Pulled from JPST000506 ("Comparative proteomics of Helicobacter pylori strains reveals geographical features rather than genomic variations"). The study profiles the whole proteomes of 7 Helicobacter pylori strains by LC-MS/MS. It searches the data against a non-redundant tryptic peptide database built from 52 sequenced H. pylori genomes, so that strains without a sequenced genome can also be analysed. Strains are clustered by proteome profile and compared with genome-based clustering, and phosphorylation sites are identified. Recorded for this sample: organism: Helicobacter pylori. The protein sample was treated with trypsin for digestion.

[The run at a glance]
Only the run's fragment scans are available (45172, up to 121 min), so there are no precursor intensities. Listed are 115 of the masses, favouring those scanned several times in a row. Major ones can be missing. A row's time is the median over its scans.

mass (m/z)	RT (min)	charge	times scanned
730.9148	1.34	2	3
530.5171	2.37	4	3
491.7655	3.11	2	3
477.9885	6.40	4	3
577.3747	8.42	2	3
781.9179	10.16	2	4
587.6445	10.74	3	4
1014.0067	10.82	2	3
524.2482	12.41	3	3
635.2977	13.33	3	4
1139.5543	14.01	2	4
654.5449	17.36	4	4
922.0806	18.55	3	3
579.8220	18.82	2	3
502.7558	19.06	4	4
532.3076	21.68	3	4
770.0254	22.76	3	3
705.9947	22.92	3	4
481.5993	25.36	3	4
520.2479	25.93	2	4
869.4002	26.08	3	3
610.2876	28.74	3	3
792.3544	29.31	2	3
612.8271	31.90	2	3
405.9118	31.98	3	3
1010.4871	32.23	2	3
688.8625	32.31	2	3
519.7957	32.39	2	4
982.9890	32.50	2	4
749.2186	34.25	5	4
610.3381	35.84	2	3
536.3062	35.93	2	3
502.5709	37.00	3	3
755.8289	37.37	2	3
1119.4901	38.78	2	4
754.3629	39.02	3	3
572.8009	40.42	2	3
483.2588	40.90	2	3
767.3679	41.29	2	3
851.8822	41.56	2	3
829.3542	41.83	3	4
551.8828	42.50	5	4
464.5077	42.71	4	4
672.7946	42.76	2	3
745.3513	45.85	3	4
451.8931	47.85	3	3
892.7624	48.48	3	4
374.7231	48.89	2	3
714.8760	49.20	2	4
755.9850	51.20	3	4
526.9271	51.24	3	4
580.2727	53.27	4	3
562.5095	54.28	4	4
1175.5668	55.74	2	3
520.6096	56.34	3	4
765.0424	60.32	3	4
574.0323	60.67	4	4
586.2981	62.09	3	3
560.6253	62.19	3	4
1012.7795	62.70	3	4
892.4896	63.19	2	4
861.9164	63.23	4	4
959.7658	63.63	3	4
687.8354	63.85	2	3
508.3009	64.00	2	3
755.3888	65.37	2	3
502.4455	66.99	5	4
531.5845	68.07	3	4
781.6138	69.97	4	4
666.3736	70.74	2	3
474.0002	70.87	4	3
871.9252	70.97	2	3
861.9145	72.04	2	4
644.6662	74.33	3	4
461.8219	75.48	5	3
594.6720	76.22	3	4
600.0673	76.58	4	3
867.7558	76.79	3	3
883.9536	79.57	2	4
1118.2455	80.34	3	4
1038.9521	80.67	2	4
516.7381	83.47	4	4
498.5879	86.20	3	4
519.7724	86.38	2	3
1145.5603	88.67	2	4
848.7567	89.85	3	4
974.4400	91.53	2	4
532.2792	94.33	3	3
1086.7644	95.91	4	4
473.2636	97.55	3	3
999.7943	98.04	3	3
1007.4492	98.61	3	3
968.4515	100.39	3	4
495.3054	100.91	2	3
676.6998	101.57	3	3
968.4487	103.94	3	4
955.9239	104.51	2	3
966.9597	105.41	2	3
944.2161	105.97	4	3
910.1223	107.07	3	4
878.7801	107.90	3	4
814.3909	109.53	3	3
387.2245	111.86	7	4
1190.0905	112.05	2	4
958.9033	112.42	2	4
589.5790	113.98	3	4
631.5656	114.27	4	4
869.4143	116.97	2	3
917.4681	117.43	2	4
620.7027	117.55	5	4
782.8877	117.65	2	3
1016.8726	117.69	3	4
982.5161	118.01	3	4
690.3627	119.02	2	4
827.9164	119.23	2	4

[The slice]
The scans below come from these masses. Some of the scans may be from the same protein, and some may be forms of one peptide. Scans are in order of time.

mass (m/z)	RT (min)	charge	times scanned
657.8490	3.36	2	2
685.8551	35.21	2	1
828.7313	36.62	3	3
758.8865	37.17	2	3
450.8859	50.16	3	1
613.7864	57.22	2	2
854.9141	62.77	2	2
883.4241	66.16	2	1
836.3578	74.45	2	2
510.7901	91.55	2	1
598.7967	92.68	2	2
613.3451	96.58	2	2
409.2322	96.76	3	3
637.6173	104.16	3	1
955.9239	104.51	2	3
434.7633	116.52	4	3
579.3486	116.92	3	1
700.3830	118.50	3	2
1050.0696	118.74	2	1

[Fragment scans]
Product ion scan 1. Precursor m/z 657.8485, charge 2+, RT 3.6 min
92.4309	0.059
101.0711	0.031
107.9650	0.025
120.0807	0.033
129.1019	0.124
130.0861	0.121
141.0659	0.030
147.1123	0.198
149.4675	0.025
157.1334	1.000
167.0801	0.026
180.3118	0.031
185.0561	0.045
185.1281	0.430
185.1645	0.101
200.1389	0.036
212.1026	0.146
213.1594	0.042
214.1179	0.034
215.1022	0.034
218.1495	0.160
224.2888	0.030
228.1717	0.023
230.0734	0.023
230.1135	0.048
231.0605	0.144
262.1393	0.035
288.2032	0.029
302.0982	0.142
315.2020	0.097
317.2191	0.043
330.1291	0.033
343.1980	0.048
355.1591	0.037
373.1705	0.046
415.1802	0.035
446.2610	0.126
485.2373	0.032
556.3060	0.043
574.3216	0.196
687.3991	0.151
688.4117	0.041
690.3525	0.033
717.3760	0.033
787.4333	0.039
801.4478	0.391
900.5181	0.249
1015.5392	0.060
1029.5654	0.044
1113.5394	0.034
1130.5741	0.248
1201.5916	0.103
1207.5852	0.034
Marked peaks: 147.1123: y1+ +K; 218.1495: y2+ +A; 317.2191: y3+ +V; 446.2610: y4+ +E; 574.3216: y5+ +Q; 687.3991: y6+ +L; 801.4478: y7+ +N; 900.5181: y8+ +V; 1015.5392: y9+ +D; 1130.5741: y10+ +N[Deamidated]; 1201.5916: y11+ +A; 185.1281: b2+ +LA; 415.1802: b4+ +N[Deamidated]D; 129.1019: y1-H2O+; 130.0861: y1-NH3+; 200.1389: y2-H2O+; 556.3060: y5-H2O+; 1113.5394: y10-NH3+; 157.1334: a2+; 214.1179: internal VN; 215.1022: internal DV; 231.0605: internal N[Deamidated]D; 302.0982: internal AN[Deamidated]D; 330.1291: internal N[Deamidated]DV; 485.2373: internal NLQE; 101.0711: imm Q
Plausible peptides: {"LAN[Deamidated]DVNLQEVAK": 0.99}

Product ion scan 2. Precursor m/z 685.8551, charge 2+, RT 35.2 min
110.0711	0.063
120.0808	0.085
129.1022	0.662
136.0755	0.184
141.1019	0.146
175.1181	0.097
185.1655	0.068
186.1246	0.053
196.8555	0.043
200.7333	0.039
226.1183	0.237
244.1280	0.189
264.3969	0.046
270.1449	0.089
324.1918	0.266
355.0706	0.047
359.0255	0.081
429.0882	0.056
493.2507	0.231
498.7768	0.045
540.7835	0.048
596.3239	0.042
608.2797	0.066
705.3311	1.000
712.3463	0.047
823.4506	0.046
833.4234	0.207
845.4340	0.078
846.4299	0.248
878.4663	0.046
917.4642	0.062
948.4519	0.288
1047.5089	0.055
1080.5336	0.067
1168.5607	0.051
Marked peaks: 175.1181: y1+ +R; 493.2507: y4+ +FNG; 608.2797: y5+ +D; 705.3311: y6+ +P; 833.4234: y7+ +K; 948.4519: y8+ +D; 1047.5089: y9+ +V; 324.1918: b3+ +[Gln->pyro-Glu]-QVL; 878.4663: b8+; 244.1280: internal DK; 120.0808: imm F
Plausible peptides: {"[Gln->pyro-Glu]-QVLVDKPDFNGR": 0.99}

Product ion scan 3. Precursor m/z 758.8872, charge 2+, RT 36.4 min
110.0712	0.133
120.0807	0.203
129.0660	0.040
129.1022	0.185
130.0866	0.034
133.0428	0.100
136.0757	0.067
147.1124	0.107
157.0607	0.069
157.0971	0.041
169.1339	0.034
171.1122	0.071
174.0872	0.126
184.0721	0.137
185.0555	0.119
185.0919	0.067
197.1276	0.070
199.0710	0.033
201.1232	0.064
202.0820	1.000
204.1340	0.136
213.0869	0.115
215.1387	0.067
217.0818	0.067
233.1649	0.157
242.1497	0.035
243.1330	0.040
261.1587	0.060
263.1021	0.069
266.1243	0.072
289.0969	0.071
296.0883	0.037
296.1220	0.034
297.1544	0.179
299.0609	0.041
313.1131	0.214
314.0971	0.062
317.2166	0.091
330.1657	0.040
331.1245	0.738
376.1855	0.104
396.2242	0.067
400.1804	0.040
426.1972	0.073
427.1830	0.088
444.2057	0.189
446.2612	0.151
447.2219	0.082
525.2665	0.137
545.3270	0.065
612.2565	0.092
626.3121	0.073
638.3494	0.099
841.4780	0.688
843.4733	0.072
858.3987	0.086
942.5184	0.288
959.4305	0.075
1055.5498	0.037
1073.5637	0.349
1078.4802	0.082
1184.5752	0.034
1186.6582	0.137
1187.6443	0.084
Marked peaks: 147.1124: y1+ +K; 204.1340: y2+ +G; 317.2166: y3+ +L; 446.2612: y4+ +E; 545.3270: y5+ +V; 841.4780: y8+ +PAQ; 942.5184: y9+ +T; 1073.5637: y10+ +M; 1186.6582: y11+ +I; 202.0820: b2+ +NS; 331.1245: b3+ +E; 444.2057: b4+ +I; 129.1022: y1-H2O+; 130.0866: y1-NH3+; 1055.5498: y10-H2O+; 184.0721: b2-H2O+; 185.0555: b2-NH3+; 313.1131: b3-H2O+; 314.0971: b3-NH3+; 426.1972: b4-H2O+; 427.1830: b4-NH3+; 174.0872: a2+; 171.1122: internal LG; 199.0710: internal SE-H2O; 215.1387: internal EI-CO; 217.0818: internal SE; 243.1330: internal EI; 297.1544: internal PAQ; 330.1657: internal SEI; 396.2242: internal PAQV; 525.2665: internal PAQVE; 638.3494: internal PAQVEL
Plausible peptides: {"NSEIMTPAQVELGK": 0.99}

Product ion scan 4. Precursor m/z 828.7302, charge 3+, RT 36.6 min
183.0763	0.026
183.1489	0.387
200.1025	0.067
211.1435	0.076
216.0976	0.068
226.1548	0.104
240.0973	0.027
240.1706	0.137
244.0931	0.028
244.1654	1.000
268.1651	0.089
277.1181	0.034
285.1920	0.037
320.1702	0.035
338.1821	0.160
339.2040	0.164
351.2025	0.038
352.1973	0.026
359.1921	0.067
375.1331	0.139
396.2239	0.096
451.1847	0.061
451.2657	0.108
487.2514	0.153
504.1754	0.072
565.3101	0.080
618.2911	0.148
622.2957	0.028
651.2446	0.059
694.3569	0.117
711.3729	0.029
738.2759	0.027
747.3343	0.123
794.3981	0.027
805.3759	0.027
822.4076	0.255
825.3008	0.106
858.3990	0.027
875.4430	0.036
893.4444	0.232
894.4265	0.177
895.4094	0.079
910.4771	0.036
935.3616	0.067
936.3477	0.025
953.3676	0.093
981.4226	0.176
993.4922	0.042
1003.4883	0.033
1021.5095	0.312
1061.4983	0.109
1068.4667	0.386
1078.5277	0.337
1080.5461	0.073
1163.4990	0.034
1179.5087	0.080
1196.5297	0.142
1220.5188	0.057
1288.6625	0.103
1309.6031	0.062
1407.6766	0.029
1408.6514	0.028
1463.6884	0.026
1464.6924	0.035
Marked peaks: 244.1654: y2+ +PK; 359.1921: y3+ +D; 487.2514: y5+ +GA; 618.2911: y6+ +M; 747.3343: y7+ +E; 1068.4667: y10+ +SSF; 1196.5297: y11+ +Q; 1309.6031: y12+ +I; 1463.6884: y14+ +GP; 338.1821: b3+ +VTH; 451.2657: b4+ +L; 565.3101: b5+ +N; 694.3569: b6+ +E; 822.4076: b7+ +Q; 893.4444: b8+ +A; 1021.5095: b9+ +Q; 1078.5277: b10+ +G; 1288.6625: b12+ +PI; 226.1548: y2-H2O+; 1179.5087: y11-NH3+; 320.1702: b3-H2O+; 805.3759: b7-NH3+; 875.4430: b8-H2O+; 1003.4883: b9-H2O+; 1061.4983: b10-NH3+; 183.1489: internal PI-CO; 200.1025: internal QA; 211.1435: internal PI; 216.0976: internal QS; 244.0931: internal NE; 268.1651: internal GPI; 277.1181: internal FE; 339.2040: internal PIQ; 352.1973: internal THL; 375.1331: internal MGAD; 396.2239: internal QGPI; 451.1847: internal SSFE; 1464.6924: y14+ isotope
Plausible peptides: {"VTHLNEQAQGPIQSSFEMGADPK": 0.99}

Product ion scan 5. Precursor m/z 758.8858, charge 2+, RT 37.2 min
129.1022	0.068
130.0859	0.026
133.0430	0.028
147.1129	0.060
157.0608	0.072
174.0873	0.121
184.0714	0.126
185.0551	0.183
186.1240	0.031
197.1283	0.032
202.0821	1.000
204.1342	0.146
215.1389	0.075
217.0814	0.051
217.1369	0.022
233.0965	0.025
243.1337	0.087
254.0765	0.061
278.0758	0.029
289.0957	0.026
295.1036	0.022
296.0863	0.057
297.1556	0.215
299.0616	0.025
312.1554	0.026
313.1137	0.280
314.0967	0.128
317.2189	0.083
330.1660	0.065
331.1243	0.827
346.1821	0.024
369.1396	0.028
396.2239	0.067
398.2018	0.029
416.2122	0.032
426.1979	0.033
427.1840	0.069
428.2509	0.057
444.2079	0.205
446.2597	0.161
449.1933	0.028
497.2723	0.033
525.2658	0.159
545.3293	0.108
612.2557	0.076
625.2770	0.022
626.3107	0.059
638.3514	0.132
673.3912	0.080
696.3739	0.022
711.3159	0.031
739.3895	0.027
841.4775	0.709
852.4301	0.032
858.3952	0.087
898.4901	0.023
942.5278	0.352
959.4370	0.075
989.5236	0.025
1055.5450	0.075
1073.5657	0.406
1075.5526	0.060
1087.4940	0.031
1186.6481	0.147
Same precursor as scan 3. Shared peaks include that scan's y2+, y3+, y4+, y5+, y8+, y9+, y10+ and y11+.
Marked peaks: 147.1129: y1+ +K; 204.1342: y2+ +G; 317.2189: y3+ +L; 446.2597: y4+ +E; 545.3293: y5+ +V; 673.3912: y6+ +Q; 841.4775: y8+ +PA; 942.5278: y9+ +T; 1073.5657: y10+ +M; 1186.6481: y11+ +I; 202.0821: b2+ +NS; 331.1243: b3+ +E; 444.2079: b4+ +I; 129.1022: y1-H2O+; 130.0859: y1-NH3+; 186.1240: y2-H2O+; 428.2509: y4-H2O+; 184.0714: b2-H2O+; 185.0551: b2-NH3+; 313.1137: b3-H2O+; 314.0967: b3-NH3+; 426.1979: b4-H2O+; 427.1840: b4-NH3+; 174.0873: a2+; 416.2122: a4+; 215.1389: internal EI-CO; 217.0814: internal SE; 233.0965: internal MT; 243.1337: internal EI; 297.1556: internal PAQ; 312.1554: internal SEI-H2O; 330.1660: internal SEI; 346.1821: internal IMT; 396.2239: internal PAQV; 398.2018: internal TPAQ; 525.2658: internal PAQVE; 638.3514: internal PAQVEL
Plausible peptides: {"NSEIMTPAQVELGK": 0.99}

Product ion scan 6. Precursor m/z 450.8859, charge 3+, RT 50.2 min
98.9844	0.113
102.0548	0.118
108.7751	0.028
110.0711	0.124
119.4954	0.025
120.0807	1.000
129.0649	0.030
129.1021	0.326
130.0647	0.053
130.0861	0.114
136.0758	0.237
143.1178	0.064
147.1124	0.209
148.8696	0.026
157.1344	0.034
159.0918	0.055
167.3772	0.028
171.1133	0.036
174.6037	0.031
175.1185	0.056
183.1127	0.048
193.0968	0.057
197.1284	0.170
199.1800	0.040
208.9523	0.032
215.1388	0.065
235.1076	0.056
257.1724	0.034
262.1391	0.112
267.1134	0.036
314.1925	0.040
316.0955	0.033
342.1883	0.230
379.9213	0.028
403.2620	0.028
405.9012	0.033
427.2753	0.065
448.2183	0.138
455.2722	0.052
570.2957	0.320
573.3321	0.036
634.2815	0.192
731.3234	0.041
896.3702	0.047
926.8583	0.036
Marked peaks: 147.1124: y1+ +K; 262.1391: y2+ +D; 448.2183: y3+ +W; 634.2815: y5+ +GE; 896.3702: y7+ +DF; 342.1883: b3+ +RQG; 455.2722: b4+ +I; 570.2957: b5+ +D; 129.1021: y1-H2O+; 130.0861: y1-NH3+; 257.1724: a2+; 314.1925: a3+; 427.2753: a4+; 143.1178: internal GI-CO; 171.1133: internal GI; 102.0548: imm E; 120.0807: imm F; 159.0918: imm W
Plausible peptides: {"RQGIDFGEWDK": 0.99}

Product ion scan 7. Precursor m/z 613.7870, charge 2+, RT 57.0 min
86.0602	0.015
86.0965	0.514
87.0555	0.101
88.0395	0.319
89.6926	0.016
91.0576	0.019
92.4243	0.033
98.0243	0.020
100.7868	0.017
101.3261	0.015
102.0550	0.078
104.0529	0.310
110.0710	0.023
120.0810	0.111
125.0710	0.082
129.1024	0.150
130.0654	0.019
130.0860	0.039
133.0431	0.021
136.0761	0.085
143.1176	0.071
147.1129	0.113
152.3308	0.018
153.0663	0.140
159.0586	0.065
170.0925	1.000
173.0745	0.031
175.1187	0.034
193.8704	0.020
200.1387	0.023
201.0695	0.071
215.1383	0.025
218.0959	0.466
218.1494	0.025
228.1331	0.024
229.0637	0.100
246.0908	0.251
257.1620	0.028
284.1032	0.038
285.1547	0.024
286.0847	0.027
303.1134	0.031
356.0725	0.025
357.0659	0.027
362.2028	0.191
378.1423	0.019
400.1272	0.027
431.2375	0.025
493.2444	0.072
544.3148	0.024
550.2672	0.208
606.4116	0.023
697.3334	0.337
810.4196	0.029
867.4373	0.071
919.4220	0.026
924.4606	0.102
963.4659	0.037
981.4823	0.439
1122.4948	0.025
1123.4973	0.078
Marked peaks: 147.1129: y1+ +K; 218.1494: y2+ +A; 362.2028: y4+ +GS; 493.2444: y5+ +M; 550.2672: y6+ +G; 697.3334: y7+ +F; 810.4196: y8+ +I; 867.4373: y9+ +G; 924.4606: y10+ +G; 981.4823: y11+ +G; 246.0908: b2+ +NM; 303.1134: b3+ +G; 129.1024: y1-H2O+; 130.0860: y1-NH3+; 200.1387: y2-H2O+; 963.4659: y11-H2O+; 229.0637: b2-NH3+; 286.0847: b3-NH3+; 400.1272: b5-NH3+; 87.0555: a1+; 218.0959: a2+; 228.1331: internal GGI; 285.1547: internal GGGI; 86.0965: imm L/I; 104.0529: imm M; 120.0810: imm F
Plausible peptides: {"NMGGGIFGMGSAK": 0.99}

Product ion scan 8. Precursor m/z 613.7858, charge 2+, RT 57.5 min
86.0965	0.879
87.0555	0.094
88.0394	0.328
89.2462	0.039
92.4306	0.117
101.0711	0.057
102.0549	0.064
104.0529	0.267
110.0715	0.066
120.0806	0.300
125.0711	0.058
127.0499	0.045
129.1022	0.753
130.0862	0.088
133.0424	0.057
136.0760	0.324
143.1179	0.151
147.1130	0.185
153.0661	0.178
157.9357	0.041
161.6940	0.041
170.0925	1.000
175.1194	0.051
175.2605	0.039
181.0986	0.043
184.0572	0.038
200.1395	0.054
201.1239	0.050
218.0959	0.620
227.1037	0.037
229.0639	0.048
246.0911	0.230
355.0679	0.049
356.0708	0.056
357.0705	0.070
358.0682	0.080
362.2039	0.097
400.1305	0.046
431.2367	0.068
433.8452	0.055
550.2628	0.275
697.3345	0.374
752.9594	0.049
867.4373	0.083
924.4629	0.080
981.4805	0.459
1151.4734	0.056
Same precursor as scan 7. Shared peaks include that scan's b2+, y1+, y4+, y6+, y7+, y9+, y10+ and y11+.
Marked peaks: 147.1130: y1+ +K; 362.2039: y4+ +GSA; 550.2628: y6+ +GM; 697.3345: y7+ +F; 867.4373: y9+ +GI; 924.4629: y10+ +G; 981.4805: y11+ +G; 246.0911: b2+ +NM; 129.1022: y1-H2O+; 130.0862: y1-NH3+; 200.1395: y2-H2O+; 201.1239: y2-NH3+; 229.0639: b2-NH3+; 400.1305: b5-NH3+; 87.0555: a1+; 218.0959: a2+; 86.0965: imm L/I; 104.0529: imm M; 120.0806: imm F
Plausible peptides: {"NMGGGIFGMGSAK": 0.99}

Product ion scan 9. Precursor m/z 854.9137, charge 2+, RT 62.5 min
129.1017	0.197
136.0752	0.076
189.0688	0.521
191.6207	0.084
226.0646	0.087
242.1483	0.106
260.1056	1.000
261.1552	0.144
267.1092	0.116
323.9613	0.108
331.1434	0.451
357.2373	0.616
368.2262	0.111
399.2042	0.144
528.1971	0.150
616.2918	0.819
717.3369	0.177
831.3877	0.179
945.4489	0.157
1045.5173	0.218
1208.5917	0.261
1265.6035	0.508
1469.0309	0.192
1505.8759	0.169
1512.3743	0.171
Marked peaks: 261.1552: y2+ +NK; 616.2918: y5+ +PEE; 717.3369: y6+ +T; 831.3877: y7+ +N; 1045.5173: y9+ +TL; 1208.5917: y10+ +Y; 1265.6035: y11+ +G; 189.0688: b2+ +GM; 260.1056: b3+ +A; 331.1434: b4+ +A; 129.1017: y1-H2O+; 242.1483: internal ALG; 136.0752: imm Y
Plausible peptides: {"GMAALGYTLNTPEENK": 0.99}

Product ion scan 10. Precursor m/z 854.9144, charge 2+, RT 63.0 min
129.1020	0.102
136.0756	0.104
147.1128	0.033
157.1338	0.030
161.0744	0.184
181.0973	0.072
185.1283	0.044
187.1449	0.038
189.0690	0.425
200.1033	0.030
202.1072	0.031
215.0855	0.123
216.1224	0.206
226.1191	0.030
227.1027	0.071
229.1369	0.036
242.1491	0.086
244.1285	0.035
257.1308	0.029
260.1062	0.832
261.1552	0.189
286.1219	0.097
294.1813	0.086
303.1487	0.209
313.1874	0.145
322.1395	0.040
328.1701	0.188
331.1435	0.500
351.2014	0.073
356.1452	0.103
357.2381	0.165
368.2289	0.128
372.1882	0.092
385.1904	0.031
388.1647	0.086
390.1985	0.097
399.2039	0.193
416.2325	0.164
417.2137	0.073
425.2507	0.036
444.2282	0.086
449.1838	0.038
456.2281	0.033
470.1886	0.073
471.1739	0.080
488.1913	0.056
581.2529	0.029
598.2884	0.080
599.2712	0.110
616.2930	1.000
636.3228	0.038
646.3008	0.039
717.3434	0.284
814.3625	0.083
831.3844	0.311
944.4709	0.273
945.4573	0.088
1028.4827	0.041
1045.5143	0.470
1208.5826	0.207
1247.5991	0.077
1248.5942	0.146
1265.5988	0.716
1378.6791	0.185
Same precursor as scan 9. The peaks in common include scan 9's b4+, y2+, y5+, y6+, y7+, y9+, y10+ and y11+.
Marked peaks: 147.1128: y1+ +K; 261.1552: y2+ +N; 390.1985: y3+ +E; 616.2930: y5+ +PE; 717.3434: y6+ +T; 831.3844: y7+ +N; 944.4709: y8+ +L; 1045.5143: y9+ +T; 1208.5826: y10+ +Y; 1265.5988: y11+ +G; 1378.6791: y12+ +L; 189.0690: b2+ +GM; 260.1062: b3+ +A; 331.1435: b4+ +A; 444.2282: b5+ +L; 129.1020: y1-H2O+; 244.1285: y2-NH3+; 372.1882: y3-H2O+; 598.2884: y5-H2O+; 599.2712: y5-NH3+; 814.3625: y7-NH3+; 1028.4827: y9-NH3+; 1247.5991: y11-H2O+; 646.3008: b7-H2O+; 161.0744: a2+; 303.1487: a4+; 416.2325: a5+; 157.1338: internal AL-CO; 185.1283: internal AL; 227.1027: internal PE; 242.1491: internal ALG; 313.1874: internal AALG; 322.1395: internal GYT; 356.1452: internal PEE; 470.1886: internal PEEN; 136.0756: imm Y
Plausible peptides: {"GMAALGYTLNTPEENK": 0.99}

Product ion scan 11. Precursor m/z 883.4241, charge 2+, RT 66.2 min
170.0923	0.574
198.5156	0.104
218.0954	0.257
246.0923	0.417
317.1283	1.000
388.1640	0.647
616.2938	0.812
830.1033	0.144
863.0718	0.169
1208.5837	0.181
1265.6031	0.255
Marked peaks: 616.2938: y5+; 1208.5837: y10+; 1265.6031: y11+ +G; 246.0923: b2+ +[Carbamidomethyl]-GM; 317.1283: b3+ +A; 388.1640: b4+ +A; 218.0954: a2+
Plausible peptides: {"[Carbamidomethyl]-GMAALGYTLNTPEENK": 0.35, "other": 0.65}

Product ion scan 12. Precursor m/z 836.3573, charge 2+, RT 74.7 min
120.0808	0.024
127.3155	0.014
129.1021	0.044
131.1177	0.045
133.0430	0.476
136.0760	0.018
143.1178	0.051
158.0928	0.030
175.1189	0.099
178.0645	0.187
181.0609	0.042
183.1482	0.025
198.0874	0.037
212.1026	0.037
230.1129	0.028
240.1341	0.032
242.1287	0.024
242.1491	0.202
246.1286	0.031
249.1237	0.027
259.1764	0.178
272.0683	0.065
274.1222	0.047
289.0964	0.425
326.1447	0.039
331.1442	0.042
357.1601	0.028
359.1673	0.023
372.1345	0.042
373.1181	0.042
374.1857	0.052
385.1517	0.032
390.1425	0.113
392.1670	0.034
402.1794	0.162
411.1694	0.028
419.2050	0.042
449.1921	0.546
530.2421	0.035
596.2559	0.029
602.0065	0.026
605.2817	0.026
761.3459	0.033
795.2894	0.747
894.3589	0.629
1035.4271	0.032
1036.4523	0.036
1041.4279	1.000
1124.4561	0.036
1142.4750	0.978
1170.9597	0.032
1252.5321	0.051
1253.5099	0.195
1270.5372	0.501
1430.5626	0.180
Marked peaks: -
Plausible peptides: unassigned

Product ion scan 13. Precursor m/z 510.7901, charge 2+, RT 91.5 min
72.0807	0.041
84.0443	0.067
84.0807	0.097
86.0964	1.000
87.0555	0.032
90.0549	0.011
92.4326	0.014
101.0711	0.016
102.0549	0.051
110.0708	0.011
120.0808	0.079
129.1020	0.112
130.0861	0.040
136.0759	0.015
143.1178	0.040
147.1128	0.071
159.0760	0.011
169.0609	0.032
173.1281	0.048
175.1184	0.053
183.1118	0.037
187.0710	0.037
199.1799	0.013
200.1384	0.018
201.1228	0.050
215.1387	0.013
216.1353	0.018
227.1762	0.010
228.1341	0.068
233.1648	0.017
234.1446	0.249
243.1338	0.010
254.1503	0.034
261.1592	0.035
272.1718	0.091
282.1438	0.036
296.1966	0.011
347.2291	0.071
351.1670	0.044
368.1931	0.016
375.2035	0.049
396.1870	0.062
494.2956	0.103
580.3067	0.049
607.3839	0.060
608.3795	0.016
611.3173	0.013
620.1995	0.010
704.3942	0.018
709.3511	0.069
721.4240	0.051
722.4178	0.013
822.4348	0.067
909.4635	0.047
Marked peaks: 147.1128: y1+ +K; 234.1446: y2+ +S; 347.2291: y3+ +I; 494.2956: y4+ +F; 607.3839: y5+ +L; 721.4240: y6+ +N; 187.0710: b2+ +EG; 129.1020: y1-H2O+; 130.0861: y1-NH3+; 216.1353: y2-H2O+; 704.3942: y6-NH3+; 169.0609: b2-H2O+; 282.1438: b3-H2O+; 396.1870: b4-H2O+; 102.0549: a1+; 159.0760: a2+; 173.1281: internal IS-CO; 183.1118: internal IS-H2O; 200.1384: internal LN-CO; 201.1228: internal IS; 228.1341: internal LN; 233.1648: internal LF-CO; 261.1592: internal LF; 375.2035: internal NLF; 84.0443: imm E-H2O; 84.0807: imm K-NH3; 86.0964: imm L/I; 87.0555: imm N; 120.0808: imm F
Plausible peptides: {"EGLNLFISK": 0.99}

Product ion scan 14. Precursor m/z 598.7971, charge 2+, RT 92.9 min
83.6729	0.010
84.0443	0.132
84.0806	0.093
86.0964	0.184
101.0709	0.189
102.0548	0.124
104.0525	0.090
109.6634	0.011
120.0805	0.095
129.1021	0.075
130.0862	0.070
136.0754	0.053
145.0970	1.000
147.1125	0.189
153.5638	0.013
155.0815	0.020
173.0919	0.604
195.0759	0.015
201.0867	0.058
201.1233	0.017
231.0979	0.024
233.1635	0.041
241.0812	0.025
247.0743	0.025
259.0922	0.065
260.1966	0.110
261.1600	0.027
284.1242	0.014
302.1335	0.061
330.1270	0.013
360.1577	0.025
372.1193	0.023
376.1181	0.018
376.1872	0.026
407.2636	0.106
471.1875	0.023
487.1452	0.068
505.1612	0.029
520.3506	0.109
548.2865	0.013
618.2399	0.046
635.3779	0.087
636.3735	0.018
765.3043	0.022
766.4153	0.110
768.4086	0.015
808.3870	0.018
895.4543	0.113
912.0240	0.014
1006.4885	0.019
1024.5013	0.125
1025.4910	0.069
Marked peaks: 147.1125: y1+ +K; 260.1966: y2+ +I; 407.2636: y3+ +F; 520.3506: y4+ +L; 635.3779: y5+ +D; 766.4153: y6+ +M; 895.4543: y7+ +E; 1024.5013: y8+ +E; 173.0919: b2+ +TA; 302.1335: b3+ +E; 129.1021: y1-H2O+; 130.0862: y1-NH3+; 1006.4885: y8-H2O+; 155.0815: b2-H2O+; 284.1242: b3-H2O+; 145.0970: a2+; 201.0867: internal AE; 231.0979: internal EE-CO; 233.1635: internal LF-CO; 241.0812: internal EE-H2O; 247.0743: internal MD; 259.0922: internal EE; 261.1600: internal LF; 330.1270: internal AEE; 360.1577: internal MDL; 376.1181: internal EMD; 376.1872: internal DLF; 505.1612: internal EEMD; 84.0443: imm E-H2O; 84.0806: imm K-NH3; 86.0964: imm L/I; 102.0548: imm E; 104.0525: imm M; 120.0805: imm F
Plausible peptides: {"TAEEMDLFIK": 0.99}

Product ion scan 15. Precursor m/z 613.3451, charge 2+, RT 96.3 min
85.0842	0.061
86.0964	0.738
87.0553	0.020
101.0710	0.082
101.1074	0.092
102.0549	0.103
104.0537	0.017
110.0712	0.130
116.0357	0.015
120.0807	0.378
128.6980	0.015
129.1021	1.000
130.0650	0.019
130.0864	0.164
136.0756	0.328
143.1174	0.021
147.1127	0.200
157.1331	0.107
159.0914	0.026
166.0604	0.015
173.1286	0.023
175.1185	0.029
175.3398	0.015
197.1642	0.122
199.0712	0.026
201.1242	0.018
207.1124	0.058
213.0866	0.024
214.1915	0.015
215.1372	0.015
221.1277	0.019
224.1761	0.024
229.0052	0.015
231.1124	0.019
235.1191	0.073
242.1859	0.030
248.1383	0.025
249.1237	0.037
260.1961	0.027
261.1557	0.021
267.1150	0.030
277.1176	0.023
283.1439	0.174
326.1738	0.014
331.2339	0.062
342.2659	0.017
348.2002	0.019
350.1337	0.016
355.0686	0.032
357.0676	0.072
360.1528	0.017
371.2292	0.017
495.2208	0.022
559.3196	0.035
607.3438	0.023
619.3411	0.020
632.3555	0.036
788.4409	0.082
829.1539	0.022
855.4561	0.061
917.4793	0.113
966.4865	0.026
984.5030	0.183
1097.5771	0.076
Marked peaks: 147.1127: y1+ +K; 260.1961: y2+ +L; 331.2339: y3+ +A; 607.3438: y5+ +FE; 855.4561: y7+ +TF; 984.5030: y8+ +E; 1097.5771: y9+ +I; 242.1859: b2+ +KI; 371.2292: b3+ +E; 619.3411: b5+ +TF; 966.4865: b8+ +FEA; 129.1021: y1-H2O+; 130.0864: y1-NH3+; 224.1761: b2-H2O+; 101.1074: a1+; 214.1915: a2+; 495.2208: internal FFEA; 86.0964: imm L/I; 102.0549: imm E; 120.0807: imm F
Plausible peptides: {"KIETFFEALK": 0.99}

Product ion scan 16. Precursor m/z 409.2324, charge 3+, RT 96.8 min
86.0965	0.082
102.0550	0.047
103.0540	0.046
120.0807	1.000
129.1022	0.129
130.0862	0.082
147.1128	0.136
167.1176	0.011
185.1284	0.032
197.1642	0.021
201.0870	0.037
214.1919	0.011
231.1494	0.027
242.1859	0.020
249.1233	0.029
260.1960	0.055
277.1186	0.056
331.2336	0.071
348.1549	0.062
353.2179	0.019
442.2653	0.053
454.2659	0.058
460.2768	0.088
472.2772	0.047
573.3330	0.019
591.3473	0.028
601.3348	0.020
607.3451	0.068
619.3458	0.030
The same neutral mass as scan 15, at another charge and at about the same time. Recurring here: scan 15's b2+, b5+, y1+, y2+, y3+ and y5+.
Marked peaks: 147.1128: y1+ +K; 260.1960: y2+ +L; 331.2336: y3+ +A; 460.2768: y4+ +E; 607.3451: y5+ +F; 242.1859: b2+ +KI; 472.2772: b4+ +ET; 619.3458: b5+ +F; 129.1022: y1-H2O+; 130.0862: y1-NH3+; 442.2653: y4-H2O+; 353.2179: b3-H2O+; 454.2659: b4-H2O+; 601.3348: b5-H2O+; 214.1919: a2+; 591.3473: a5+; 185.1284: internal AL; 201.0870: internal EA; 249.1233: internal TF; 277.1186: internal FE; 348.1549: internal FEA; 86.0965: imm L/I; 102.0550: imm E; 120.0807: imm F
Plausible peptides: {"KIETFFEALK": 0.99}

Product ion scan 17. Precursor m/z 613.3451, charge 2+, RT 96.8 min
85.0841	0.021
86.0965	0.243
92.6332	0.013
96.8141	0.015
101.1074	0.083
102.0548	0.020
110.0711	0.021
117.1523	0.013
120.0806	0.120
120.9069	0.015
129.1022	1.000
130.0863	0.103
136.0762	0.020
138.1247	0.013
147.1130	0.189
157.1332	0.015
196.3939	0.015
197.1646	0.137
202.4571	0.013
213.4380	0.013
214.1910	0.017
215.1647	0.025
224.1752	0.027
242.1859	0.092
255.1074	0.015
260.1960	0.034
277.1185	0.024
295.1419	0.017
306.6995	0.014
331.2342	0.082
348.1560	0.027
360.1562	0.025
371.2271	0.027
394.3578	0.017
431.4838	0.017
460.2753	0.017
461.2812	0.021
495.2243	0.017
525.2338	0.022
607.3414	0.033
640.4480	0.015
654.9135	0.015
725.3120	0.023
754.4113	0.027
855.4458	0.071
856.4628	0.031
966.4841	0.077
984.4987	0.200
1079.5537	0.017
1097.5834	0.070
Same precursor as scan 15. Recurring here: scan 15's b3+, b8+, y1+, y2+, y3+, y5+, y8+ and y9+.
Marked peaks: 147.1130: y1+ +K; 260.1960: y2+ +L; 331.2342: y3+ +A; 460.2753: y4+ +E; 607.3414: y5+ +F; 754.4113: y6+ +F; 984.4987: y8+ +ET; 1097.5834: y9+ +I; 242.1859: b2+ +KI; 371.2271: b3+ +E; 966.4841: b8+; 129.1022: y1-H2O+; 130.0863: y1-NH3+; 224.1752: b2-H2O+; 101.1074: a1+; 214.1910: a2+; 277.1185: internal FE; 295.1419: internal FF; 348.1560: internal FEA; 495.2243: internal FFEA; 525.2338: internal ETFF; 86.0965: imm L/I; 102.0548: imm E; 120.0806: imm F
Plausible peptides: {"KIETFFEALK": 0.99}

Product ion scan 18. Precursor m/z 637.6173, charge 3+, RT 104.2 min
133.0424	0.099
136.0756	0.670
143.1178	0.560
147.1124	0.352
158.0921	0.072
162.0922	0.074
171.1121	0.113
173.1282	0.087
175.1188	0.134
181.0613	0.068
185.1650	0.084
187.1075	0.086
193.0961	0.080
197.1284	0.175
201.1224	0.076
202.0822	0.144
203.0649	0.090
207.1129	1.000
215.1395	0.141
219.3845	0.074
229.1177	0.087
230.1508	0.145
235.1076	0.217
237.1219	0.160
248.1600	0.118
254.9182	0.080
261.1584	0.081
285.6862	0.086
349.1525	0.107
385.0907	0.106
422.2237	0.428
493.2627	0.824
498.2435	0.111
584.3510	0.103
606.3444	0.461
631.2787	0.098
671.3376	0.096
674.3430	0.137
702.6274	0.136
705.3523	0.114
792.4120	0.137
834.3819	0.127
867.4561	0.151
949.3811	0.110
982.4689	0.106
Marked peaks: 147.1124: y1+ +K; 248.1600: y2+ +T; 422.2237: y4+ +SS; 493.2627: y5+ +A; 606.3444: y6+ +L; 867.4561: y8+ +NF; 235.1076: b2+ +SF; 349.1525: b3+ +N; 230.1508: y2-H2O+; 207.1129: a2+; 202.0822: internal NS; 203.0649: internal SD; 261.1584: internal FL
Plausible peptides: {"SFNSDGSFSDNFLASSTK": 0.99}

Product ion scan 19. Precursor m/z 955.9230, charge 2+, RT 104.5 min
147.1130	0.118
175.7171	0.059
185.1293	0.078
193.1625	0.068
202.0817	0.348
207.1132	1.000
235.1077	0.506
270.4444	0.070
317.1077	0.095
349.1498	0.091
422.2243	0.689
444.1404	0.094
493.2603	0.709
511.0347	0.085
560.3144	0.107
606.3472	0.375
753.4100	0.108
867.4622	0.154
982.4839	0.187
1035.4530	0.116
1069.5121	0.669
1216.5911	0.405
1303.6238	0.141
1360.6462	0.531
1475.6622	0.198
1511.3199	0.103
The same neutral mass as scan 18, in a different charge state and at about the same time. Shared peaks include scan 18's b2+, b3+, y1+, y4+, y5+, y6+ and y8+.
Marked peaks: 147.1130: y1+ +K; 422.2243: y4+ +SST; 493.2603: y5+ +A; 606.3472: y6+ +L; 753.4100: y7+ +F; 867.4622: y8+ +N; 982.4839: y9+ +D; 1069.5121: y10+ +S; 1216.5911: y11+ +F; 1303.6238: y12+ +S; 1360.6462: y13+ +G; 1475.6622: y14+ +D; 235.1077: b2+ +SF; 349.1498: b3+ +N; 207.1132: a2+; 185.1293: internal LA; 202.0817: internal NS; 317.1077: internal NSD
Plausible peptides: {"SFNSDGSFSDNFLASSTK": 0.99}

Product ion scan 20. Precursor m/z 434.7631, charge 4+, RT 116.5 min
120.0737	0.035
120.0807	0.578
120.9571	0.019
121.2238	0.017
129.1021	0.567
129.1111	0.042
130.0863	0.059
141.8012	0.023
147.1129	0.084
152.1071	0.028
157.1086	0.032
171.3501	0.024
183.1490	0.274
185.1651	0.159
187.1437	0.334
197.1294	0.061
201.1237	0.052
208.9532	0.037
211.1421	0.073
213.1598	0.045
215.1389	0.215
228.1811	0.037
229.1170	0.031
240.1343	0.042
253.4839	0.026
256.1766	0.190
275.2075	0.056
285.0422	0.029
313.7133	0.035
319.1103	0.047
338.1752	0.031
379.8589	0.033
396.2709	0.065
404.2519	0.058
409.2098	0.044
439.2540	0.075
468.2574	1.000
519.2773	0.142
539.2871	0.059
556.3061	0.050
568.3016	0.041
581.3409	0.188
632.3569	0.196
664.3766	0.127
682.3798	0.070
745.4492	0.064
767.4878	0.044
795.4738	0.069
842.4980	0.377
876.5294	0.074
Marked peaks: 147.1129: y1+ +K; 275.2075: y2+ +K; 404.2519: y3+ +E; 519.2773: y4+ +D; 632.3569: y5+ +L; 745.4492: y6+ +L; 842.4980: y7+ +P; 256.1766: b2+ +RV; 468.2574: b4+ +PD; 581.3409: b5+ +L; 795.4738: b7+ +TL; 129.1021: y1-H2O+; 130.0863: y1-NH3+; 120.0807: b2-NH3++; 664.3766: b6-H2O+; 876.5294: b8-H2O+; 129.1111: a1+; 228.1811: a2+; 183.1490: internal PL-CO; 185.1651: internal LV-CO; 187.1437: internal LT-CO; 197.1294: internal VP; 201.1237: internal DL-CO; 211.1421: internal PL; 213.1598: internal LV; 215.1389: internal LT; 229.1170: internal DL; 439.2540: internal PLLD; 568.3016: internal PLLDE
Plausible peptides: {"RVPDLTLVPLLDEKK": 0.99}

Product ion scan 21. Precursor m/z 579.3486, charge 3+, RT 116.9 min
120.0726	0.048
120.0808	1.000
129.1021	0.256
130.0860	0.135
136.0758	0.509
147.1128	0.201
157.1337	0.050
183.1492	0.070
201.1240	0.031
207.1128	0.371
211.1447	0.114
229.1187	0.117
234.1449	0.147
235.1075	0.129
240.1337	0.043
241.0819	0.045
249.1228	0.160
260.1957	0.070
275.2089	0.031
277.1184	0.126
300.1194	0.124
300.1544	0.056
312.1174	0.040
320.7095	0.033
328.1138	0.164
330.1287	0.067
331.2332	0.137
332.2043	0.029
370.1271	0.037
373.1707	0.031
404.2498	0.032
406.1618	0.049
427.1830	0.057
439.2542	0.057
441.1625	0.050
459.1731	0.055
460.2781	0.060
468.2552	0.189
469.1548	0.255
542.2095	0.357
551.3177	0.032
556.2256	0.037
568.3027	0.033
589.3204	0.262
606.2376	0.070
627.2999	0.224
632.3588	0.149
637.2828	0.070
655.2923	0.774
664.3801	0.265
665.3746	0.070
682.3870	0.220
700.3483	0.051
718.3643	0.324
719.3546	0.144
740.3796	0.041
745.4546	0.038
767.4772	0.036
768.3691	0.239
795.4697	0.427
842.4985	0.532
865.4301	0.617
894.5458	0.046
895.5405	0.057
Same neutral mass as scan 20, at another charge and at about the same time. Recurring here: that scan's b4+, b7+, y1+, y2+, y3+, y5+, y6+ and y7+.
Marked peaks: 147.1128: y1+ +K; 275.2089: y2+ +K; 404.2498: y3+ +E; 632.3588: y5+ +LD; 745.4546: y6+ +L; 842.4985: y7+ +P; 468.2552: b4+; 682.3870: b6+ +LT; 795.4697: b7+ +L; 894.5458: b8+ +V; 129.1021: y1-H2O+; 130.0860: y1-NH3+; 120.0808: b2-NH3++; 664.3801: b6-H2O+; 439.2542: b8-NH3++; 767.4772: a7+; 373.1707: internal DEK
Plausible peptides: {"RVPDLTLVPLLDEKK": 0.99}

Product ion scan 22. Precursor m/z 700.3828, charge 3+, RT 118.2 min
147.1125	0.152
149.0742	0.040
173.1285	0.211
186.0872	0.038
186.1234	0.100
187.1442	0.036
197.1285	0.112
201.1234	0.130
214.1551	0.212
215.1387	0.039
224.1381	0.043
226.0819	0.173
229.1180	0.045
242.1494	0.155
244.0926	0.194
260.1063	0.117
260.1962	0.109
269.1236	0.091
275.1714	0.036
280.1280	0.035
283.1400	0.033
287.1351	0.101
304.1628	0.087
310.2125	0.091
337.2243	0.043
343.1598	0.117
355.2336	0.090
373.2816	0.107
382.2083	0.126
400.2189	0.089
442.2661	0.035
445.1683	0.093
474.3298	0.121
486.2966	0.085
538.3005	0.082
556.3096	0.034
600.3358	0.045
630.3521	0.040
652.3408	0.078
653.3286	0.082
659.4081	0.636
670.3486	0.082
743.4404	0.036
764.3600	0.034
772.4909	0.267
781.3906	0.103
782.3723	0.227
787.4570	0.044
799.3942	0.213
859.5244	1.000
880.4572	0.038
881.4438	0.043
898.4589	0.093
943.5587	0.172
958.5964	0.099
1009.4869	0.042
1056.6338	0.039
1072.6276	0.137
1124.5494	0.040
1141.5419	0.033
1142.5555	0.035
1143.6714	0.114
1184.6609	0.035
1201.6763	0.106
Marked peaks: 147.1125: y1+ +K; 260.1962: y2+ +I; 373.2816: y3+ +L; 187.1442: y3++; 474.3298: y4+ +T; 659.4081: y6+ +GQ; 772.4909: y7+ +I; 859.5244: y8+ +S; 958.5964: y9+ +V; 1072.6276: y10+ +N; 1201.6763: y11+ +E; 242.1494: b2+ +QL; 355.2336: b3+ +I; 442.2661: b4+ +S; 556.3096: b5+ +N; 670.3486: b6+ +N; 799.3942: b7+ +E; 898.4589: b8+ +V; 1141.5419: b10+ +EN; 1184.6609: y11-NH3+; 224.1381: b2-H2O+; 337.2243: b3-H2O+; 538.3005: b5-H2O+; 652.3408: b6-H2O+; 653.3286: b6-NH3+; 781.3906: b7-H2O+; 782.3723: b7-NH3+; 880.4572: b8-H2O+; 881.4438: b8-NH3+; 1009.4869: b9-H2O+; 214.1551: a2+; 173.1285: internal IS-CO; 186.0872: internal GQ; 197.1285: internal TL-H2O; 201.1234: internal IS; 215.1387: internal TL; 226.0819: internal NE-H2O; 229.1180: internal EV; 244.0926: internal NE; 269.1236: internal GQT-H2O; 287.1351: internal GQT; 343.1598: internal NEV; 400.2189: internal IGQT; 445.1683: internal SNNE
Plausible peptides: {"QLISNNEVENVSIGQTLIK": 0.99}

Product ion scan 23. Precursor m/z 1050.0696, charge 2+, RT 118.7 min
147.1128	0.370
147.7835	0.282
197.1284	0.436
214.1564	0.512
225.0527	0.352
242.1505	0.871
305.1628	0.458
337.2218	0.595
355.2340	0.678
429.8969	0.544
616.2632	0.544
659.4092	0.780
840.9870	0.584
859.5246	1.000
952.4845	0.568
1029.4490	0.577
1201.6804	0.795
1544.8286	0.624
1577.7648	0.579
Same neutral mass as scan 22, at another charge. The peaks in common include scan 22's b2+, b3+, y1+, y6+, y8+ and y11+.
Marked peaks: 147.1128: y1+ +K; 659.4092: y6+; 859.5246: y8+ +SI; 1201.6804: y11+ +ENV; 242.1505: b2+ +QL; 355.2340: b3+ +I; 337.2218: b3-H2O+; 214.1564: a2+
Plausible peptides: {"QLISNNEVENVSIGQTLIK": 0.90}

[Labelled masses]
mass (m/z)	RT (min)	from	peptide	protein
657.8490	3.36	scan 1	LAN[Deamidated]DVNLQEVAK	ftsH
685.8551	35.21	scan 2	[Gln->pyro-Glu]-QVLVDKPDFNGR	ftsH
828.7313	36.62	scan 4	VTHLNEQAQGPIQSSFEMGADPK	Cytochrome C biogenesis protein CcsA (A0A1A9HA10)
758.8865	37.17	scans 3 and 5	NSEIMTPAQVELGK	Cytochrome C biogenesis protein CcsA (A0A1A9HA10)
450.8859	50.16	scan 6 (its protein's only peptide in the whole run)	RQGIDFGEWDK	DNA (cytosine-5-)-methyltransferase (E5LAN1) (rests on one peptide)
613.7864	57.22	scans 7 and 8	NMGGGIFGMGSAK	ftsH
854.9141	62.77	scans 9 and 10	GMAALGYTLNTPEENK	ftsH
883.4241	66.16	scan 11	[Carbamidomethyl]-GMAALGYTLNTPEENK (only a guess)	ftsH, if the peptide is right
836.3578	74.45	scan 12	unlabelled	-
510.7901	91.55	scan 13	EGLNLFISK	Cytochrome C biogenesis protein CcsA (A0A1A9HA10)
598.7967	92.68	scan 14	TAEEMDLFIK	ftsH
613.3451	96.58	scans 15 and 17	KIETFFEALK	Cytochrome C biogenesis protein CcsA (A0A1A9HA10)
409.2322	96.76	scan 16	KIETFFEALK	Cytochrome C biogenesis protein CcsA (A0A1A9HA10)
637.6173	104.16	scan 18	SFNSDGSFSDNFLASSTK	ftsH
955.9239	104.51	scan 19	SFNSDGSFSDNFLASSTK	ftsH
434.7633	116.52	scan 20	RVPDLTLVPLLDEKK	ftsH
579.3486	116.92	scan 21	RVPDLTLVPLLDEKK	ftsH
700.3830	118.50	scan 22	QLISNNEVENVSIGQTLIK	ftsH
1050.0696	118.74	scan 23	QLISNNEVENVSIGQTLIK	ftsH

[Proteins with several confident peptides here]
- Scans 1, 2, 7, 8, 9, 10, 14, 18, 19, 20, 21, 22 and 23: 8 peptides of ATP-dependent zinc metalloprotease FtsH (ftsH, P71408). These scans cover residues 32-49, 58-76, 92-106, 145-157, 336-347, 360-371, 460-475 and 559-568 of its 632 residues. Scan 11 may belong here too.
- Scans 3, 4, 5, 13, 15, 16 and 17: 4 peptides of Cytochrome C biogenesis protein CcsA (AA973_07025, A0A1A9HA10). These scans cover residues 59-72, 137-159, 224-232 and 318-327 of its 350 residues.